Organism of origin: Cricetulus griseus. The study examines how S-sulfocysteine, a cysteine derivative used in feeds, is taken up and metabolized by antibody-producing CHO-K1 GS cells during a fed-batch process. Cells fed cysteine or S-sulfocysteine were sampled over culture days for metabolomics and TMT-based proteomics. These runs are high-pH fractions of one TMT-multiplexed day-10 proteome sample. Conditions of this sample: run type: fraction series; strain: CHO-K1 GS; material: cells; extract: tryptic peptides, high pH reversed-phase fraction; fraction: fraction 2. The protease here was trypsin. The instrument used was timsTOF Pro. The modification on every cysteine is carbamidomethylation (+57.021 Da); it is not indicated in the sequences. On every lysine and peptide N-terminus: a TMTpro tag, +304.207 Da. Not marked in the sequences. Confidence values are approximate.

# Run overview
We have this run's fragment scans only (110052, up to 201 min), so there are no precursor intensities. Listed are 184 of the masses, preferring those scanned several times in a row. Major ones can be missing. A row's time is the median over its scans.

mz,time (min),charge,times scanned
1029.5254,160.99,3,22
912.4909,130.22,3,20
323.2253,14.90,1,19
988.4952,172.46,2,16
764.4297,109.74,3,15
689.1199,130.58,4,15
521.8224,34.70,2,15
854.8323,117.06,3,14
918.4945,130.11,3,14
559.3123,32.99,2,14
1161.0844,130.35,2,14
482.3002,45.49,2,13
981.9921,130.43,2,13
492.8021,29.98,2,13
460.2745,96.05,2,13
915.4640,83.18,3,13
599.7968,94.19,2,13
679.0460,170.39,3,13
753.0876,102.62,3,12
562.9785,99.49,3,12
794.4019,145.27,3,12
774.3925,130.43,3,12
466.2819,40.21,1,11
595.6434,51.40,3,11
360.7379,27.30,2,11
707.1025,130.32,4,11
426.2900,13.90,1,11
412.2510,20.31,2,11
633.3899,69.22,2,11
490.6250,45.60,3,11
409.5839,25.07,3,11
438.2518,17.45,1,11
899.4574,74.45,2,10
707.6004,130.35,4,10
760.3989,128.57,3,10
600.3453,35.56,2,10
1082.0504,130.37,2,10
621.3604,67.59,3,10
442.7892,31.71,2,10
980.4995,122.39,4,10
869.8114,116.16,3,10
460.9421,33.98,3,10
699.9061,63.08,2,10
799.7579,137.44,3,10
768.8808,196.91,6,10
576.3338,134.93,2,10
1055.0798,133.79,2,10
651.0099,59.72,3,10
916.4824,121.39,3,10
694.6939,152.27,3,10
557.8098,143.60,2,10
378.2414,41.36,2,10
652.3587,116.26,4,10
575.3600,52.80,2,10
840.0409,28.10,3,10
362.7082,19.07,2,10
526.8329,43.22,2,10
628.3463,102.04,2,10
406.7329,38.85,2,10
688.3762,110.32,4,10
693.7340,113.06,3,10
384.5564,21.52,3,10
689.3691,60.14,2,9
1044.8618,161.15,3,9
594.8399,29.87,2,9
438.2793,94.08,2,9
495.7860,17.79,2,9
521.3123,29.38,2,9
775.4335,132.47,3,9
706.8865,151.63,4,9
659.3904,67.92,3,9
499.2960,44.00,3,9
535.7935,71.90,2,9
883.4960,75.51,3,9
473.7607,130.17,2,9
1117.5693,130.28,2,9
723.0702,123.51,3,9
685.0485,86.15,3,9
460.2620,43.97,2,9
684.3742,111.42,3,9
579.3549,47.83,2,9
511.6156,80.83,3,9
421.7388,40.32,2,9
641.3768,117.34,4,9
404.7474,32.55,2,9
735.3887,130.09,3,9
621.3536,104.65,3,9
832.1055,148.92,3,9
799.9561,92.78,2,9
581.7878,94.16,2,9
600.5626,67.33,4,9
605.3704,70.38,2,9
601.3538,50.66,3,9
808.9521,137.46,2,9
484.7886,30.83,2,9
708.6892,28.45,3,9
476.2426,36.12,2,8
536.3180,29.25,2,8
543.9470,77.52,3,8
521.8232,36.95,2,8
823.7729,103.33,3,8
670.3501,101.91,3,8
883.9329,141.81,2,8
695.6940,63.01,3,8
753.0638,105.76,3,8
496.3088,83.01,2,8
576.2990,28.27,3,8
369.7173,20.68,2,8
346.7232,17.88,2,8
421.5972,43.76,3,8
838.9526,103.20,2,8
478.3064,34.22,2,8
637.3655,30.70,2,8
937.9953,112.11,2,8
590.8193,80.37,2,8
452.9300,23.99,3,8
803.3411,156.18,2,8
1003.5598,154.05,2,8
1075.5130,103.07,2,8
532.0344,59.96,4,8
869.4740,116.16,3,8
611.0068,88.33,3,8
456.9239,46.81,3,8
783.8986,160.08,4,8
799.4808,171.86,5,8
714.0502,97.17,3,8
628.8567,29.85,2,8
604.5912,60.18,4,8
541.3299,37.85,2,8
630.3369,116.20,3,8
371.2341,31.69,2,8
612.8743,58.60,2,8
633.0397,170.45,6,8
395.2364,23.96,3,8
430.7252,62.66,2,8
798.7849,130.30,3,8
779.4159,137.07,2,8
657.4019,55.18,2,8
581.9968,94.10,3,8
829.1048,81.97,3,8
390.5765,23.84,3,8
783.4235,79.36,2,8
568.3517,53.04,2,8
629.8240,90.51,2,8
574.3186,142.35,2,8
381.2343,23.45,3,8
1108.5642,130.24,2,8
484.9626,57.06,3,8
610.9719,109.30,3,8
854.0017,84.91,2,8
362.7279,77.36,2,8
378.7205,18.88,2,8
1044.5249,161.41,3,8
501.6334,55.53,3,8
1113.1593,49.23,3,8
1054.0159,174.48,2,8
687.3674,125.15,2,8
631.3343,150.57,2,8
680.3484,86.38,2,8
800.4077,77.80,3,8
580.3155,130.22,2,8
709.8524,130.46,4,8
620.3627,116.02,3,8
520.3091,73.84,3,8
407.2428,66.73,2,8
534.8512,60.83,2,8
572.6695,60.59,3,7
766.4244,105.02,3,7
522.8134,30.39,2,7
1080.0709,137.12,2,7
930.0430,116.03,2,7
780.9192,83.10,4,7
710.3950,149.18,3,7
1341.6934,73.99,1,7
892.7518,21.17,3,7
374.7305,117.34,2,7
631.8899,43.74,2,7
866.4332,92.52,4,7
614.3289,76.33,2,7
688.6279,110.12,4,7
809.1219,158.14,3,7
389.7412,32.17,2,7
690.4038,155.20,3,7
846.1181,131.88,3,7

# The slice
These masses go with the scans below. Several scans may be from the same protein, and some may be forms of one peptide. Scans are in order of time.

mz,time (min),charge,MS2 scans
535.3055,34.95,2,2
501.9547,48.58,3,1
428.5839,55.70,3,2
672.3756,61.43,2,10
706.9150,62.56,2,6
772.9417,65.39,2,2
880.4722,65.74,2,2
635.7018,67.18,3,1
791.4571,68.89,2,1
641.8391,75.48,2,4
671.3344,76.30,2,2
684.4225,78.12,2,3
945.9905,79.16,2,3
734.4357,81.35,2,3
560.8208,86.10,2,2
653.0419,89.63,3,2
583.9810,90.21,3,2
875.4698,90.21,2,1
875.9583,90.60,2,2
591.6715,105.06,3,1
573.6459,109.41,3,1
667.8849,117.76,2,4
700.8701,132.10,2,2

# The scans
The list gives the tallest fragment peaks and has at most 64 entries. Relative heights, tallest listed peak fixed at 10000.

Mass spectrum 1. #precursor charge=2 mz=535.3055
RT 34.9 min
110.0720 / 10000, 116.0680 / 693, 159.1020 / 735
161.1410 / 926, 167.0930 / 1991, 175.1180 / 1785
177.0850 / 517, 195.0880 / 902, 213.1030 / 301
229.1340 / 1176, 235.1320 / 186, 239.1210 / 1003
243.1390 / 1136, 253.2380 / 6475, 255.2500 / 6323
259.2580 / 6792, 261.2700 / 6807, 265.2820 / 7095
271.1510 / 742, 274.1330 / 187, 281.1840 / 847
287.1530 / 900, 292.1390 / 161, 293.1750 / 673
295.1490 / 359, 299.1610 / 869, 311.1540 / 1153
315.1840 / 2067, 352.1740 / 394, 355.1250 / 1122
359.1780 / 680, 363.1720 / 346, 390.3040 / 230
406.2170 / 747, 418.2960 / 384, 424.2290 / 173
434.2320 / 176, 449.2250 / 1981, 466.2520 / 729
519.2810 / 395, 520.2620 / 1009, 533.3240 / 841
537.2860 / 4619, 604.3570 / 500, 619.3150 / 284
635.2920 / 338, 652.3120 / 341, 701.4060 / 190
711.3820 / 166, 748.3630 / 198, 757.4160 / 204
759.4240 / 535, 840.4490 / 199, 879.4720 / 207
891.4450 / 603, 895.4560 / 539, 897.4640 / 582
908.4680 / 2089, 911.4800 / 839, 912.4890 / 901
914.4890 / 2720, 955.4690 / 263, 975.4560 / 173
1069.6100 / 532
Peak identities:
ion	m/z
y(1)	175.1180
y(4)	466.2520
y(5)	537.2860
y(6)	652.3120
b(1)	418.2960
b(2)	533.3240
b(3)	604.3570
b(4)	701.4060
y(2)-NH3	295.1490
y(3)-NH3	352.1740
y(4)-NH3	449.2250
y(5)-NH3	520.2620
y(6)-NH3	635.2920
a(1)	390.3040
PGH internal	292.1390
imm. H	110.0720
Proposed peptides:
1. IDAPGHR | 98%
From: Elongation factor 1-alpha 1 (EEF1A1, P62629)

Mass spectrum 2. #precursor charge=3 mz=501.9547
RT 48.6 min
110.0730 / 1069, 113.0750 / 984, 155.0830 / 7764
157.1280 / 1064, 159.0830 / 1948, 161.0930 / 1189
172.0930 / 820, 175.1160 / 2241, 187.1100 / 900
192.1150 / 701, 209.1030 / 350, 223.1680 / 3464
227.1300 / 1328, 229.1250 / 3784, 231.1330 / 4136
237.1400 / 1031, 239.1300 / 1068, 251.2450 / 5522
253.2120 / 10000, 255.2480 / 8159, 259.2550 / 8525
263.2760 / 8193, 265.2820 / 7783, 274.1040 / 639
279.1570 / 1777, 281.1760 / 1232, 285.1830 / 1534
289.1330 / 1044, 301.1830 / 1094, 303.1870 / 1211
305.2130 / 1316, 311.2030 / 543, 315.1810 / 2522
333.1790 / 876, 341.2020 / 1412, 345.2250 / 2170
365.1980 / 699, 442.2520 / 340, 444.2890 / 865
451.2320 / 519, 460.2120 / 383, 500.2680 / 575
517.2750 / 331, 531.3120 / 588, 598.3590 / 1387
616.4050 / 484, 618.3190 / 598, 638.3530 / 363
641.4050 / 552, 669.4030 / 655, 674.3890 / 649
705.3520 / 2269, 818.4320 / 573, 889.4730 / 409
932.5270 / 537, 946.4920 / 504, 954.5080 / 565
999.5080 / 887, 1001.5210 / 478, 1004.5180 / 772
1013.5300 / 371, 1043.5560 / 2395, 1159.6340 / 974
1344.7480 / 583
Peak identities:
ion	m/z
y(1)	175.1160
y(3)	345.2250
y(5)	517.2750
y(6)	618.3190
y(7)	705.3520
y(8)	818.4320
y(9)	889.4730
y(10)	946.4920
y(11)	1043.5560
b(9)	1159.6340
y(2)-NH3	229.1250
b(3)-NH3	598.3590
b(4)-NH3	669.4030
intact tag	305.2130
Proposed peptides:
1. RPGAISTGDVAR | 99%
From: Large ribosomal subunit protein uL3m (Mrpl3, A0A8C2MBR8)

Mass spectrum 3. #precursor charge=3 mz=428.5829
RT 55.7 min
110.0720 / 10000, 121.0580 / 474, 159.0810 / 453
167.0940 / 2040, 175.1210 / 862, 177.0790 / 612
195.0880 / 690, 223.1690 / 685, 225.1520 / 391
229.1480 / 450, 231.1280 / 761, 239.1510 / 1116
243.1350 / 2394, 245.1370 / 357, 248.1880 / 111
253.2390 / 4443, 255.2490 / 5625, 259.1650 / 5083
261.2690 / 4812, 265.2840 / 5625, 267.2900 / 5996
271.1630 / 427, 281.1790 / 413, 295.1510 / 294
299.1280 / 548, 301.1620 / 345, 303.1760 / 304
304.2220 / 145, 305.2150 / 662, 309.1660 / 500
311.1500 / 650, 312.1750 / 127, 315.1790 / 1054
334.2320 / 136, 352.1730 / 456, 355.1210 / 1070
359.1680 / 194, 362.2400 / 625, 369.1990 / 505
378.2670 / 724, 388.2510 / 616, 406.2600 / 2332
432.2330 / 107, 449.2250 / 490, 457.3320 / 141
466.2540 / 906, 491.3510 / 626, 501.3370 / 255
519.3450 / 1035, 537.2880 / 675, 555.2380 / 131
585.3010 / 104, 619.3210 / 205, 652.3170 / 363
Compared with scan 1, this peptide measures about 214.13 Da heavier. Recurring here: that scan's y(1), y(4), y(5) and y(6).
Peak identities:
ion	m/z
y(1)	175.1210
y(2)	312.1750
y(3)	369.1990
y(4)	466.2540
y(5)	537.2880
y(6)	652.3170
b(1)	406.2600
b(2)	519.3450
y(2)-NH3	295.1510
y(3)-NH3	352.1730
y(4)-NH3	449.2250
b(2)-H2O	501.3370
a(1)	378.2670
a(2)	491.3510
imm. H	110.0720
intact tag	305.2150
Proposed peptides:
1. TIIDAPGHR | 98%
From: Elongation factor 1-alpha 1 (EEF1A1, P62629)

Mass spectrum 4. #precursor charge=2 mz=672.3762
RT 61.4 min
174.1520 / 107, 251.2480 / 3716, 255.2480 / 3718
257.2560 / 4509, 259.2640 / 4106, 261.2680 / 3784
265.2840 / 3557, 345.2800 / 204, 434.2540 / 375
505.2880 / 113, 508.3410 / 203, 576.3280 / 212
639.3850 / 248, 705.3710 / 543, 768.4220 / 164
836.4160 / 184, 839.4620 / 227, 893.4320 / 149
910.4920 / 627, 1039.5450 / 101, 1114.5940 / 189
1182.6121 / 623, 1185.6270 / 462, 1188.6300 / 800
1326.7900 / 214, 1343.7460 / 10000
Peak identities:
ion	m/z
y(2)	508.3410
y(3)	639.3850
y(4)	768.4220
y(5)	839.4620
y(6)	910.4920
b(1)	434.2540
b(2)	505.2880
b(3)	576.3280
b(4)	705.3710
b(5)	836.4160
b(6)	893.4320
precursor	1343.7460
Proposed peptides:
1. EAAEMGK | 90%
From: Elongation factor 1-alpha 1 (EEF1A1, P62629)

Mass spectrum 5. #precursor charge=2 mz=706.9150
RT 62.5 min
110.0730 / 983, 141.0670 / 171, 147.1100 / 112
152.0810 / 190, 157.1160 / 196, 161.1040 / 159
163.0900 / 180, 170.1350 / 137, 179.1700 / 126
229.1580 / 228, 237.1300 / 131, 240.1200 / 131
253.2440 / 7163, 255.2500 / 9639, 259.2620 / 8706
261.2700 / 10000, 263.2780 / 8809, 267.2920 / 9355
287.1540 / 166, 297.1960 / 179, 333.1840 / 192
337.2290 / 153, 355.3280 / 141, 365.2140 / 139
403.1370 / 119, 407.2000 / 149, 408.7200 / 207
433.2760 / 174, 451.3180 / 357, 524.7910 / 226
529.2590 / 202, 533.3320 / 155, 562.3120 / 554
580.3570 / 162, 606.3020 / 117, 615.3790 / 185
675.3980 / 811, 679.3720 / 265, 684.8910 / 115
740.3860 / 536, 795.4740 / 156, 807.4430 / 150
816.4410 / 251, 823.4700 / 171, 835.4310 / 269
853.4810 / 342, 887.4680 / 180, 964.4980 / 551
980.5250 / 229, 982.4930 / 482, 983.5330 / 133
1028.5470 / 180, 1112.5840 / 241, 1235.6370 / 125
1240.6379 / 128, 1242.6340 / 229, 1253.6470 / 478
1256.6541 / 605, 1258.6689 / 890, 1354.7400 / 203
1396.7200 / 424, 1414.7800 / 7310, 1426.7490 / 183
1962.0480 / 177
Peak identities: no assignments
Proposed peptides: unassigned

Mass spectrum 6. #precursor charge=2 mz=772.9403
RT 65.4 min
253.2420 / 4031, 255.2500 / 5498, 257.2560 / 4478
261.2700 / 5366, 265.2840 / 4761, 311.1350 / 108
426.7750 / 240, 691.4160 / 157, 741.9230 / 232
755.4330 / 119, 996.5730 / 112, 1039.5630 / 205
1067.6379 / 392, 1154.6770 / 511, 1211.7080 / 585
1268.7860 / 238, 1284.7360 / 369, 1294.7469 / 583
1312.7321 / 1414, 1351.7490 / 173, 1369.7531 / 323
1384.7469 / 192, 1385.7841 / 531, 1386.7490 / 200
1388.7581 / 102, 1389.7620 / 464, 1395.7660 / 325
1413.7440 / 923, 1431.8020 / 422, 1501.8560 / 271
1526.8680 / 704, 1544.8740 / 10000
Peak identities:
ion	m/z
b(5)	1067.6379
b(6)	1154.6770
b(7)	1211.7080
b(8)	1312.7321
b(8)-H2O	1294.7469
b(9)-H2O	1395.7660
a(8)	1284.7360
precursor	1544.8740
Proposed peptides:
1. KDGSASGTTL | 80%
From: Elongation factor 1-alpha 1 (EEF1A1, P62629), if the peptide is right

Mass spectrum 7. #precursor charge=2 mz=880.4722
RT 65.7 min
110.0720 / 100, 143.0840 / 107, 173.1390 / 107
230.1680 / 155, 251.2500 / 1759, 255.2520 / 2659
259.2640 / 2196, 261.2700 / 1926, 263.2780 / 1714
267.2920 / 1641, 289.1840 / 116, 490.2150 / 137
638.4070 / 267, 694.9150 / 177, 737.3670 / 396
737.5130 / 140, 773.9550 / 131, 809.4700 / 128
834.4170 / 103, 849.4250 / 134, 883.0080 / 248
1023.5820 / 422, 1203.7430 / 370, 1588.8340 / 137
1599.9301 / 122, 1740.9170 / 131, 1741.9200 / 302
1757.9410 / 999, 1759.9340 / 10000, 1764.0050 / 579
Peak identities:
ion	m/z
y(6)	1023.5820
b(4)	737.3670
b(5)	834.4170
precursor	1759.9340
Proposed peptides:
1. DSTEPPYSQK | 60%
From: Elongation factor 1-alpha 1 (EEF1A1, P62629), if the peptide is right

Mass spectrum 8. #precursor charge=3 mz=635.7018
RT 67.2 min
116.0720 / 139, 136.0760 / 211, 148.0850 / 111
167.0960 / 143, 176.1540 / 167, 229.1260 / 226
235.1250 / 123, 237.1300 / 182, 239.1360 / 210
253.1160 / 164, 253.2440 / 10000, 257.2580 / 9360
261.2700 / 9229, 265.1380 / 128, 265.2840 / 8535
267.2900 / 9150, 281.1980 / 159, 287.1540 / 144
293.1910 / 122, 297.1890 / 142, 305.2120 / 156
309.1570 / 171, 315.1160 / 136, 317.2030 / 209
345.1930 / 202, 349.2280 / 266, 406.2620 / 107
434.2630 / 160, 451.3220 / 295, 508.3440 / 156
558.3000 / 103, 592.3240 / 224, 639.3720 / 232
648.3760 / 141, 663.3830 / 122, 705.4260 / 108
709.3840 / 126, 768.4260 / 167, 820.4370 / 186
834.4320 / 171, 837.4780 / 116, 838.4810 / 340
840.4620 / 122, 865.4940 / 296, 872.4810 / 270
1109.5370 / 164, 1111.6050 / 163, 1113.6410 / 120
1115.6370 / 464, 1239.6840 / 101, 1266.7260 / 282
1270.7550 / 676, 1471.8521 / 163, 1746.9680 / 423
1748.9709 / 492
Compared with scan 4, the neutral mass is about 561.35 Da heavier. Shared peaks include that scan's b(1), y(2) and y(4). Shifted by that mass: scan 4's b(4) to 1266.7260 (b(6) here), y(6) to 1471.8521 (y(8) here).
Peak identities:
ion	m/z
y(1)	451.3220
y(2)	508.3440
y(4)	768.4260
y(8)	1471.8521
b(1)	434.2630
b(6)	1266.7260
a(1)	406.2620
Proposed peptides:
1. EKEAAEMGK | 70%
From: Elongation factor 1-alpha 1 (EEF1A1, P62629), if the peptide is right

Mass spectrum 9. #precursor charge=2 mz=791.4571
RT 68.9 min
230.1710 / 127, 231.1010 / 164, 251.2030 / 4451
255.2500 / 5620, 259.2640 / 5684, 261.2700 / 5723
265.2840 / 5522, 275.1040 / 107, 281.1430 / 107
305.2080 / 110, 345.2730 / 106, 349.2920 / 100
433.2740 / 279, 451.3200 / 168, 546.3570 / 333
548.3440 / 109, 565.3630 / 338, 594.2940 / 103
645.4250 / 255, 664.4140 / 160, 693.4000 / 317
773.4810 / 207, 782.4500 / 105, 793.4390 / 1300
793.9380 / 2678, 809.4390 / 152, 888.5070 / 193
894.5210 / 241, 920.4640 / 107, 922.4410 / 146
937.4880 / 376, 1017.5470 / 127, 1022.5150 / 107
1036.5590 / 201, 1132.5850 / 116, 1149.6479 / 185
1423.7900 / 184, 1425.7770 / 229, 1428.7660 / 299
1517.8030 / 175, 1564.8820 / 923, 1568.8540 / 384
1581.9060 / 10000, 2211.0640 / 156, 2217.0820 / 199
Peak identities:
ion	m/z
y(1)	451.3200
y(2)	565.3630
y(4)	809.4390
y(5)	937.4880
y(6)	1036.5590
y(7)	1149.6479
b(1)	433.2740
b(2)	546.3570
b(3)	645.4250
b(4)	773.4810
b(5)	888.5070
b(6)	1017.5470
y(2)-NH3	548.3440
y(5)-NH3	920.4640
precursor-H2O²⁺	782.4500
precursor	1581.9060
Proposed peptides:
1. QLVQDENK | 90%
From: Large ribosomal subunit protein uL3m (Mrpl3, A0A8C2MBR8)

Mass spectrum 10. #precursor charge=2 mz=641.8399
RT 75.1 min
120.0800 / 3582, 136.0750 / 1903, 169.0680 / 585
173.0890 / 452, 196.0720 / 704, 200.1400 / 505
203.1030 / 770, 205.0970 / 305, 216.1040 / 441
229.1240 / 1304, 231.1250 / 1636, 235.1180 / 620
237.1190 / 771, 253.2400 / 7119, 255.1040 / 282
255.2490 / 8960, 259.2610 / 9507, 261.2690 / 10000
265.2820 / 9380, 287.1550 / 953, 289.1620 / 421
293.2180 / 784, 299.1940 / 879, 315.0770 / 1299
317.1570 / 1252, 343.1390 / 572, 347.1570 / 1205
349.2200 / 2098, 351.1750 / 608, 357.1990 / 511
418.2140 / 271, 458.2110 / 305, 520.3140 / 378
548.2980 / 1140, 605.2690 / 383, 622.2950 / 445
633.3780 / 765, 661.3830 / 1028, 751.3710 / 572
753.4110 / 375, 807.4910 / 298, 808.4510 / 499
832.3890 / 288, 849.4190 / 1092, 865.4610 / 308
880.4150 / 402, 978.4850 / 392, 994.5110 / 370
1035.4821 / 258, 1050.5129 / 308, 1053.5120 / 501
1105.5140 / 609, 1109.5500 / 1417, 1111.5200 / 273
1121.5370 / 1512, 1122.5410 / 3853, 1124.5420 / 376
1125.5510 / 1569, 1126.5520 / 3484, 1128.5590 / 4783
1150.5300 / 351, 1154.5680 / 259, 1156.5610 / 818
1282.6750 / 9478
Peak identities:
ion	m/z
y(2)	289.1620
y(5)	622.2950
y(7)	849.4190
b(2)	548.2980
b(3)	661.3830
b(4)	808.4510
b(5)	865.4610
b(6)	994.5110
y(5)-NH3	605.2690
y(7)-NH3	832.3890
precursor	1282.6750
imm. F	120.0800
Proposed peptides:
1. ENIFGENR | 90%
From: protein kinase C (Prkcd, A0A9J7F2F1)

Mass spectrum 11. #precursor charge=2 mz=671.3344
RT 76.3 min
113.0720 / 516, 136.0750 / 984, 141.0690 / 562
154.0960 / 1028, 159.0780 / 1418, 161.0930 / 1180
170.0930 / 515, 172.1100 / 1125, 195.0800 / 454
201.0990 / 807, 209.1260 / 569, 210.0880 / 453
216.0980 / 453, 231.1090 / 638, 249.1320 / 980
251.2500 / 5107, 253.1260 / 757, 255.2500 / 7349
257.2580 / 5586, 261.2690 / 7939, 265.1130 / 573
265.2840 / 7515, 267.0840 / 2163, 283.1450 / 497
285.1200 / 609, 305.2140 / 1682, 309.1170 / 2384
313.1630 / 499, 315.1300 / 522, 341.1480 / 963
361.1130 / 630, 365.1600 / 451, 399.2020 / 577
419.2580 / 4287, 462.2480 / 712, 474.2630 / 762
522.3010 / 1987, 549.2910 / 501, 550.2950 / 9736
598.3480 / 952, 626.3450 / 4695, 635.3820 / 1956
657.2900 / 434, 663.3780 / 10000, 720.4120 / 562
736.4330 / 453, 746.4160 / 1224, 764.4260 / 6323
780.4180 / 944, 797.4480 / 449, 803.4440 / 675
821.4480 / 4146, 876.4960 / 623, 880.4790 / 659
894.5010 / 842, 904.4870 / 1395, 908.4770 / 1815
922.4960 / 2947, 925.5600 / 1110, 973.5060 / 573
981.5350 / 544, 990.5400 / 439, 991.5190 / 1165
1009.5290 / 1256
Peak identities:
ion	m/z
b(1)	419.2580
b(2)	550.2950
b(3)	663.3780
b(4)	764.4260
b(5)	821.4480
b(6)	922.4960
b(7)	1009.5290
y(3)-H2O	315.1300
b(4)-H2O	746.4160
b(5)-H2O	803.4440
b(6)-H2O	904.4870
b(7)-H2O	991.5190
a(2)	522.3010
a(3)	635.3820
a(4)	736.4330
a(6)	894.5010
a(7)	981.5350
intact tag	305.2140
Proposed peptides:
1. NMITGTSQAD | 99%
From: Elongation factor 1-alpha 1 (EEF1A1, P62629)

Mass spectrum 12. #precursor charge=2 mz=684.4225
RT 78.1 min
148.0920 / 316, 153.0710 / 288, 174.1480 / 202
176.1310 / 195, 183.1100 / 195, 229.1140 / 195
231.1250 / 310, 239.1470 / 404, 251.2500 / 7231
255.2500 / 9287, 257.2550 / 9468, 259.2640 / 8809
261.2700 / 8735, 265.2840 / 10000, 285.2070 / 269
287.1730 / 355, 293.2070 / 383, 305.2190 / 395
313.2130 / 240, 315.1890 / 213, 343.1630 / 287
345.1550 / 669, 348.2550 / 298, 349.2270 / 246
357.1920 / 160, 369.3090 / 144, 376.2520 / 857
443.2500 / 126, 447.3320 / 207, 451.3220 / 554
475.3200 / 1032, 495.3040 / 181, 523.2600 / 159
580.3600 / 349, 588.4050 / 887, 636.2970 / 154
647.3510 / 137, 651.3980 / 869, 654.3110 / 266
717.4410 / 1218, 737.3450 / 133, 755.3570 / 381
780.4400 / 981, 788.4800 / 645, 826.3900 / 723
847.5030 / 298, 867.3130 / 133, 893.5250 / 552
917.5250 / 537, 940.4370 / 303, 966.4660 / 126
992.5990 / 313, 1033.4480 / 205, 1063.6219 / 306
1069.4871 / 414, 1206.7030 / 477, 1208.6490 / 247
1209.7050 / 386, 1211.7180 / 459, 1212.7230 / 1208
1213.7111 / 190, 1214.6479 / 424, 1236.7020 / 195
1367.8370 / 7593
Peak identities:
ion	m/z
y(1)	451.3220
y(2)	580.3600
y(3)	651.3980
y(4)	780.4400
y(5)	893.5250
y(6)	992.5990
b(1)	376.2520
b(2)	475.3200
b(3)	588.4050
b(4)	717.4410
b(5)	788.4800
b(6)	917.5250
a(1)	348.2550
a(2)	447.3320
precursor	1367.8370
Proposed peptides:
1. AVIEAEK | 45%
2. AVLEAEK | 45%
Mass alone cannot separate the I and L versions.
From: a variant or close relative of Erlin (Erlin2, G3H1G8)

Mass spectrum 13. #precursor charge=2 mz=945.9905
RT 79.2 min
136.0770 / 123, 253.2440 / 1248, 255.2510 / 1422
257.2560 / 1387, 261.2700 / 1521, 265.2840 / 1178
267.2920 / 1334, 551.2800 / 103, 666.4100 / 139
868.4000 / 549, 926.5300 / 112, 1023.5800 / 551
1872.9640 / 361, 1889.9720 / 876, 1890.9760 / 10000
Peak identities:
ion	m/z
y(3)	666.4100
y(5)	926.5300
y(6)	1023.5800
b(2)	551.2800
b(5)	868.4000
precursor	1890.9760
imm. Y	136.0770
Proposed peptides:
1. MDSTEPPYSQK | 90%
From: Elongation factor 1-alpha 1 (EEF1A1, P62629)

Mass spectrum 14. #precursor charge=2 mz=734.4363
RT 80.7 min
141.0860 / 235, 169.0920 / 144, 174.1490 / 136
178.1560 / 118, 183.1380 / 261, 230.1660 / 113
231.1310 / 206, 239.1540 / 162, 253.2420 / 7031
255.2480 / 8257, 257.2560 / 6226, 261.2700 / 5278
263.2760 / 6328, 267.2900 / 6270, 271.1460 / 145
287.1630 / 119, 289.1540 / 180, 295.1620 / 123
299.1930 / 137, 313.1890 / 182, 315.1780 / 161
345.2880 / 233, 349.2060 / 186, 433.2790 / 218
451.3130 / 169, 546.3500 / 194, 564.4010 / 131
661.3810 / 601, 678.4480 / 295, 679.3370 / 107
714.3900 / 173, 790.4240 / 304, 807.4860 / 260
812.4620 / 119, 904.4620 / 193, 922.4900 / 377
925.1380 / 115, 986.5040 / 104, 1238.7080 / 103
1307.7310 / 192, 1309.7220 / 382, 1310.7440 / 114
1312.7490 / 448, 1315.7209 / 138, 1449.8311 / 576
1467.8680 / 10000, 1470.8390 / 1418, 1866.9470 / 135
Peak identities:
ion	m/z
y(1)	451.3130
y(2)	564.4010
y(3)	678.4480
y(4)	807.4860
b(1)	433.2790
b(2)	546.3500
b(3)	661.3810
b(4)	790.4240
b(5)	904.4620
precursor	1467.8680
Proposed peptides:
1. QIDENLK | 75%
From: Erlin (Erlin2, G3H1G8), if the peptide is right

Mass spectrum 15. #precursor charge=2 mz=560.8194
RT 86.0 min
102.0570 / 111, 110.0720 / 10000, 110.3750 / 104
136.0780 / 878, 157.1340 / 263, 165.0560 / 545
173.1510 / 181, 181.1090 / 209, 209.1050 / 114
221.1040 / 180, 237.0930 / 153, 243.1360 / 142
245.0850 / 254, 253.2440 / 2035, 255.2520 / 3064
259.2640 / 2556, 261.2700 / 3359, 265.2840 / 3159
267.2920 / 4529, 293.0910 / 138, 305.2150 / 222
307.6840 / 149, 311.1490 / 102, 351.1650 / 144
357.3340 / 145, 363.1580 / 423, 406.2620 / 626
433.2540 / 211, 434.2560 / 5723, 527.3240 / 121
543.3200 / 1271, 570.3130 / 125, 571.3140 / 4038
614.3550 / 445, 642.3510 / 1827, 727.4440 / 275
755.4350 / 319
Peak identities:
ion	m/z
b(1)	434.2560
b(2)	571.3140
b(3)	642.3510
b(4)	755.4350
a(1)	406.2620
a(2)	543.3200
a(3)	614.3550
a(4)	727.4440
HA-CO internal	181.1090
HA internal	209.1050
imm. H	110.0720
imm. Y	136.0780
intact tag	305.2150
Proposed peptides:
1. EHALLAY | 75%
From: Elongation factor 1-alpha 1 (EEF1A1, P62629), if the peptide is right

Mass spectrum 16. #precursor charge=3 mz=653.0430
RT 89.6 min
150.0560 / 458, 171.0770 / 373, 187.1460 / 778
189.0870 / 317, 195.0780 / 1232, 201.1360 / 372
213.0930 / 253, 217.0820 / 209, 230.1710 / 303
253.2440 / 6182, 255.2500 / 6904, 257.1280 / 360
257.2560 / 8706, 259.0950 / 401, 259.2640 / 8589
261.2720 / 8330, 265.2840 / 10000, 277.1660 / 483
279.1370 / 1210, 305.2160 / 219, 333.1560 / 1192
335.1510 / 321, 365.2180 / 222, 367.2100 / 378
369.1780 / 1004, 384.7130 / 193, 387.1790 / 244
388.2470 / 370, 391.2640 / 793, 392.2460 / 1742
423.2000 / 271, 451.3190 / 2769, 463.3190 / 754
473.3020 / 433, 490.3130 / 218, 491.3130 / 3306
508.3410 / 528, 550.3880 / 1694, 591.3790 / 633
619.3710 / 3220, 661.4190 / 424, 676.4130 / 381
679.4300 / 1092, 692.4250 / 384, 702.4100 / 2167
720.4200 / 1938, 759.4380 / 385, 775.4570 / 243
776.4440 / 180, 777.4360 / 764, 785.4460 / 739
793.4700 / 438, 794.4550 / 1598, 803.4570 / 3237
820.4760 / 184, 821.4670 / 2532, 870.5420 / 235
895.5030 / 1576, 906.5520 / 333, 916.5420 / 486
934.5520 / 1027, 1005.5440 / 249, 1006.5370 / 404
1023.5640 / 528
Peak identities:
ion	m/z
y(1)	451.3190
y(2)	550.3880
y(3)	679.4300
y(4)	794.4550
y(5)	895.5030
y(6)	1023.5640
b(1)	392.2460
b(2)	491.3130
b(3)	619.3710
b(4)	720.4200
b(5)	821.4670
b(6)	934.5520
y(3)-H2O	661.4190
y(4)-H2O	776.4440
y(4)-NH3	777.4360
y(6)-H2O	1005.5440
y(6)-NH3	1006.5370
b(2)-H2O	473.3020
b(4)-H2O	702.4100
b(5)-H2O	803.4570
b(6)-H2O	916.5420
a(2)	463.3190
a(3)	591.3790
a(4)	692.4250
a(5)	793.4700
a(6)	906.5520
intact tag	305.2160
Proposed peptides:
1. SVQTTLQTDEVK | 99%
From: Erlin (Erlin2, G3H1G8)

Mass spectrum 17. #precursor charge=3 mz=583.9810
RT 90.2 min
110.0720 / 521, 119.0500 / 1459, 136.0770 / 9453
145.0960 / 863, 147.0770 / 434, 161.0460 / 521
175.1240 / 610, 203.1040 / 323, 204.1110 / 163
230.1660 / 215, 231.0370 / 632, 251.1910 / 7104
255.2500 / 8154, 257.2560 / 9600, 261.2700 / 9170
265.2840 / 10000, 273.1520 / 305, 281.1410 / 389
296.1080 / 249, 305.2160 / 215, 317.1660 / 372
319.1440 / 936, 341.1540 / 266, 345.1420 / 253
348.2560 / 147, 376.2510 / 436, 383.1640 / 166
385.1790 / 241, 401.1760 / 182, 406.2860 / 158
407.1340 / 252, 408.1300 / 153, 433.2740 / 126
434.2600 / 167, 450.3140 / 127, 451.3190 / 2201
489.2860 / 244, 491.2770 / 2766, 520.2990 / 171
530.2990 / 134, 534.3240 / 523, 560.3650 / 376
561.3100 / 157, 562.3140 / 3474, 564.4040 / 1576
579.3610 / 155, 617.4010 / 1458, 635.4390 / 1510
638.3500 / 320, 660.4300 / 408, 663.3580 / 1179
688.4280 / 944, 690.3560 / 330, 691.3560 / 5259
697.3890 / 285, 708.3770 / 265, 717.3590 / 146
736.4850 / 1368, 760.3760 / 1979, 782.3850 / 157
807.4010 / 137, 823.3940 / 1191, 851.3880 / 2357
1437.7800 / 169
Peak identities:
ion	m/z
y(1)	451.3190
y(2)	564.4040
y(3)	635.4390
y(4)	736.4850
y(6)²⁺	530.2990
b(1)	376.2510
b(2)	491.2770
b(3)	562.3140
b(4)	691.3560
b(5)	851.3880
a(1)	348.2560
a(3)	534.3240
a(4)	663.3580
a(5)	823.3940
imm. Y	136.0770
intact tag	305.2160
Proposed peptides:
1. ADAECYTALK | 99%
From: Erlin (Erlin2, G3H1G8)

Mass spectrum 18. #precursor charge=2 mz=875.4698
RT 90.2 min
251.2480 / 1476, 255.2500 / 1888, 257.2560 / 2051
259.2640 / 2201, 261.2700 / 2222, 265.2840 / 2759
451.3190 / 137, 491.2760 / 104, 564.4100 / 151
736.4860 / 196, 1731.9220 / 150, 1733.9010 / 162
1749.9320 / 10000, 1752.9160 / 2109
The same neutral mass as scan 17, at another charge and at about the same time. Shared peaks include that scan's b(2), y(1), y(2) and y(4).
Peak identities:
ion	m/z
y(1)	451.3190
y(2)	564.4100
y(4)	736.4860
b(2)	491.2760
precursor	1749.9320
Proposed peptides:
1. ADAECYTALK | 90%
From: Erlin (Erlin2, G3H1G8)

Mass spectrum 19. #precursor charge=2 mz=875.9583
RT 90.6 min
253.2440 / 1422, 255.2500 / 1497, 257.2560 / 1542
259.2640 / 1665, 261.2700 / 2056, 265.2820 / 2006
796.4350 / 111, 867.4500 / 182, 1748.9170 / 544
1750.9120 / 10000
Peak identities:
ion	m/z
y(4)	796.4350
precursor-NH3²⁺	867.4500
precursor	1750.9120
Proposed peptides:
1. NYELMESEK | 60%
From: Erlin (Erlin2, G3H1G8), if the peptide is right

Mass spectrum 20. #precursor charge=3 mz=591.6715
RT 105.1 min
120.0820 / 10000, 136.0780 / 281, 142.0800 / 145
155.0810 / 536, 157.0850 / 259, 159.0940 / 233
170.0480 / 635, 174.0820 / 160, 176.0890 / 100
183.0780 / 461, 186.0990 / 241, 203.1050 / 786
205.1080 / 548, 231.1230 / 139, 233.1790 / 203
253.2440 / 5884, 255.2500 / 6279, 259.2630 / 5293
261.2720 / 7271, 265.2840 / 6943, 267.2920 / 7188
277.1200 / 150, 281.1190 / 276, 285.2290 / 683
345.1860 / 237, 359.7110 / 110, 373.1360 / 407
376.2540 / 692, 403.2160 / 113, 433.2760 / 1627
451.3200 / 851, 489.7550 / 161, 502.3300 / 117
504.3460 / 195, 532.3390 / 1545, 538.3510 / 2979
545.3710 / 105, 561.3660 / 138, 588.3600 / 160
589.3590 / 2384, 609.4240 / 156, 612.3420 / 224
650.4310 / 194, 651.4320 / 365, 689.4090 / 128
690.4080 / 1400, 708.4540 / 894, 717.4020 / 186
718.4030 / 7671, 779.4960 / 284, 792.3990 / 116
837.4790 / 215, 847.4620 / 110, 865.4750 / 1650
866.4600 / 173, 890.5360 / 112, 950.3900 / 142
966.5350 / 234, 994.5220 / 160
Peak identities:
ion	m/z
y(1)	451.3200
y(2)	538.3510
y(3)	651.4320
y(4)	708.4540
y(5)	779.4960
b(1)	376.2540
b(2)	433.2760
b(3)	532.3390
b(4)	589.3590
b(5)	718.4030
b(6)	865.4750
b(7)	994.5220
y(6)-H2O	890.5360
y(9)-H2O²⁺	612.3420
b(6)-H2O	847.4620
a(3)	504.3460
a(4)	561.3660
a(5)	690.4080
a(6)	837.4790
imm. F	120.0820
Proposed peptides:
1. AGVGEFEAGISK | 99%
From: Elongation factor 1-alpha 1 (EEF1A1, P62629)

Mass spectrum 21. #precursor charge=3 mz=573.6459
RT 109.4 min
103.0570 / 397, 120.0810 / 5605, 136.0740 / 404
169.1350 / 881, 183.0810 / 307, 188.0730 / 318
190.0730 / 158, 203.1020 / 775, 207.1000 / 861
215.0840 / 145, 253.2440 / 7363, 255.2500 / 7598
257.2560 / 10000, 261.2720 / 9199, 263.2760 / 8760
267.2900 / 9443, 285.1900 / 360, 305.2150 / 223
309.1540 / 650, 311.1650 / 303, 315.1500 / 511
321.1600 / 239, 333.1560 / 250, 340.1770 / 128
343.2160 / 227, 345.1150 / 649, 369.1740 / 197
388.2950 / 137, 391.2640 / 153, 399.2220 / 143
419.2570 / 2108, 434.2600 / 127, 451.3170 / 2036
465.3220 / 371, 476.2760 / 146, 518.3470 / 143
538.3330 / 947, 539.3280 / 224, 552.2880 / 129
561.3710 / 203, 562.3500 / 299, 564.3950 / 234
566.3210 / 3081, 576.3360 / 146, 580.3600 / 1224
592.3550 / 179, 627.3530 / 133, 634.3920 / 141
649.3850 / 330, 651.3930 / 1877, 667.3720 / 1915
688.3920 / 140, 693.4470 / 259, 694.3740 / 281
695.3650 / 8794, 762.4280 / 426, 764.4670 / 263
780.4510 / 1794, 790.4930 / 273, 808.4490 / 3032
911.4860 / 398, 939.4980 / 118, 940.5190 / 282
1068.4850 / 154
Peak identities:
ion	m/z
y(1)	451.3170
y(2)	580.3600
y(3)	651.3930
y(4)	780.4510
y(5)	911.4860
b(1)	419.2570
b(2)	566.3210
b(3)	695.3650
b(4)	808.4490
b(5)	939.4980
y(2)-H2O	562.3500
y(4)-H2O	762.4280
a(1)	391.2640
a(2)	538.3330
a(3)	667.3720
imm. F	120.0810
intact tag	305.2150
Proposed peptides:
1. NFELMEAEK | 99%
From: a variant or close relative of Erlin (Erlin2, G3H1G8)

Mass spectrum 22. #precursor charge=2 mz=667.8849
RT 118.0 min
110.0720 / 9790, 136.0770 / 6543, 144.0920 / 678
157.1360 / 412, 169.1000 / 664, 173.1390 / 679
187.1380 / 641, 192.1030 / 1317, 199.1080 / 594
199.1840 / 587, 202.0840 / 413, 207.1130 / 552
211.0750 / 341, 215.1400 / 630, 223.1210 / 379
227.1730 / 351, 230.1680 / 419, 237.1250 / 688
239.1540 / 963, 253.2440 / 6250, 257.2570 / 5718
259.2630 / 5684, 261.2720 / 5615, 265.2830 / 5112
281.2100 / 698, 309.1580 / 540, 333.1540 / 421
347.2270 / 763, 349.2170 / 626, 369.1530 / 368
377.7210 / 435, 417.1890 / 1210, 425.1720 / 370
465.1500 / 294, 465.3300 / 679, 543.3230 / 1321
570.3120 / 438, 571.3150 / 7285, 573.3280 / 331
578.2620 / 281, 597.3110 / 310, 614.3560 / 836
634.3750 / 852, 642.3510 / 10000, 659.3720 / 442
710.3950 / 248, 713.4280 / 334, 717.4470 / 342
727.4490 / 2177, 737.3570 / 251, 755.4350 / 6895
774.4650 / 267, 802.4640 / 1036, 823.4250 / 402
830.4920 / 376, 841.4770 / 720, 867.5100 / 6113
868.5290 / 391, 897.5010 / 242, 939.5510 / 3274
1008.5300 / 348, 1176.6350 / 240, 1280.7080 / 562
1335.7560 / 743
Peak identities:
ion	m/z
b(2)	571.3150
b(3)	642.3510
b(4)	755.4350
b(6)	939.5510
y(2)-H2O	215.1400
a(2)	543.3230
a(3)	614.3560
precursor-NH3²⁺	659.3720
LL internal	227.1730
imm. H	110.0720
imm. Y	136.0770
Proposed peptides:
1. EHALLAYTL | 85%
From: Elongation factor 1-alpha 1 (EEF1A1, P62629)

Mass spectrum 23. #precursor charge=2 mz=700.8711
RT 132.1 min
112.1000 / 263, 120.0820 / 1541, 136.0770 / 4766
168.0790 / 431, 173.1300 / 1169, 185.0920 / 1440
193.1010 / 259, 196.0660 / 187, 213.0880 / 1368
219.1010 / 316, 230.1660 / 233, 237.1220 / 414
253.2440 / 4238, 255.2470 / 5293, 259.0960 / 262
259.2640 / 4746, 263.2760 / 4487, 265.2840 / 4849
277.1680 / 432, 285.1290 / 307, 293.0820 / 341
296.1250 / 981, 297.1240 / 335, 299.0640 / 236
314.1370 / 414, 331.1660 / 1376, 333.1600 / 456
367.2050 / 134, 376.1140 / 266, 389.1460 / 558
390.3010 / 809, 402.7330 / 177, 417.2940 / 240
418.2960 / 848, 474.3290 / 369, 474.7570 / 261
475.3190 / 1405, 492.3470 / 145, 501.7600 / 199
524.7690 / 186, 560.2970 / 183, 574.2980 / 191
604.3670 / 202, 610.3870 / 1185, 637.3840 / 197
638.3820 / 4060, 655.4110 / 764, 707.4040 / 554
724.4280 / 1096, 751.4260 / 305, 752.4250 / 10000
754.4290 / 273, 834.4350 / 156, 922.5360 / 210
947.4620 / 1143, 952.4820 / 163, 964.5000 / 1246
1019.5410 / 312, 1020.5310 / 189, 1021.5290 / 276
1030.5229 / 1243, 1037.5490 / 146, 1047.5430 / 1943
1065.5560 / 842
Peak identities:
ion	m/z
y(2)	237.1220
b(1)	418.2960
b(2)	475.3190
b(3)	638.3820
b(4)	752.4250
b(6)	964.5000
b(7)	1065.5560
b(6)-NH3	947.4620
b(7)-H2O	1047.5430
a(1)	390.3010
a(3)	610.3870
a(4)	724.4280
PD-CO internal	185.0920
PD internal	213.0880
imm. F	120.0820
imm. Y	136.0770
Proposed peptides:
1. IGYNPDTVAF | 99%
From: Elongation factor 1-alpha 1 (EEF1A1, P62629)

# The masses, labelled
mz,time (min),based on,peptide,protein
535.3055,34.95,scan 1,IDAPGHR,EEF1A1
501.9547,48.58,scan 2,RPGAISTGDVAR,Mrpl3
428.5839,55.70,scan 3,TIIDAPGHR,EEF1A1
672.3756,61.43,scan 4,EAAEMGK,EEF1A1
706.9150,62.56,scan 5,unknown,-
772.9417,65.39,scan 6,KDGSASGTTL (uncertain),"EEF1A1, if the peptide is right"
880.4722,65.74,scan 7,DSTEPPYSQK (uncertain),"EEF1A1, if the peptide is right"
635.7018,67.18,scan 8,EKEAAEMGK (uncertain),"EEF1A1, if the peptide is right"
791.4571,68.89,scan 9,QLVQDENK,Mrpl3
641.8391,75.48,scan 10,ENIFGENR,Prkcd
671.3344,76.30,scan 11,NMITGTSQAD,EEF1A1
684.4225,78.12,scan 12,AVIEAEK (I or L uncertain),a variant or close relative of Erlin2
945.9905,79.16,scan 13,MDSTEPPYSQK,EEF1A1
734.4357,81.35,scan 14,QIDENLK (uncertain),"Erlin2, if the peptide is right"
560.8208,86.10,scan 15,EHALLAY (uncertain),"EEF1A1, if the peptide is right"
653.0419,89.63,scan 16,SVQTTLQTDEVK,Erlin2
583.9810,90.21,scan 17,ADAECYTALK,Erlin2
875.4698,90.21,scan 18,ADAECYTALK,Erlin2
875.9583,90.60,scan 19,NYELMESEK (uncertain),"Erlin2, if the peptide is right"
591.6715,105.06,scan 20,AGVGEFEAGISK,EEF1A1
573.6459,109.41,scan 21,NFELMEAEK,a variant or close relative of Erlin2
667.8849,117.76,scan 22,EHALLAYTL,EEF1A1
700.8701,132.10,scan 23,IGYNPDTVAF,EEF1A1

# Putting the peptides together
- Scans 1, 3, 4, 11, 13, 20, 22 and 23: 8 peptides of Elongation factor 1-alpha 1 (EEF1A1, P62629). These scans cover residues 45-51, 88-96, 101-110, 118-129, 135-143, 155-165 and 181-190 of its 462 residues. Scans 6, 7, 8 and 15 may belong here too.
- Scans 2 and 9: 2 peptides of Large ribosomal subunit protein uL3m (Mrpl3, A0A8C2MBR8). These scans cover residues 63-70 and 239-250 of its 348 residues.
- Scans 12, 16, 17, 18 and 21: 4 peptides of Erlin (Erlin2, G3H1G8) or of its close relatives. Scans 14 and 19 may belong here too.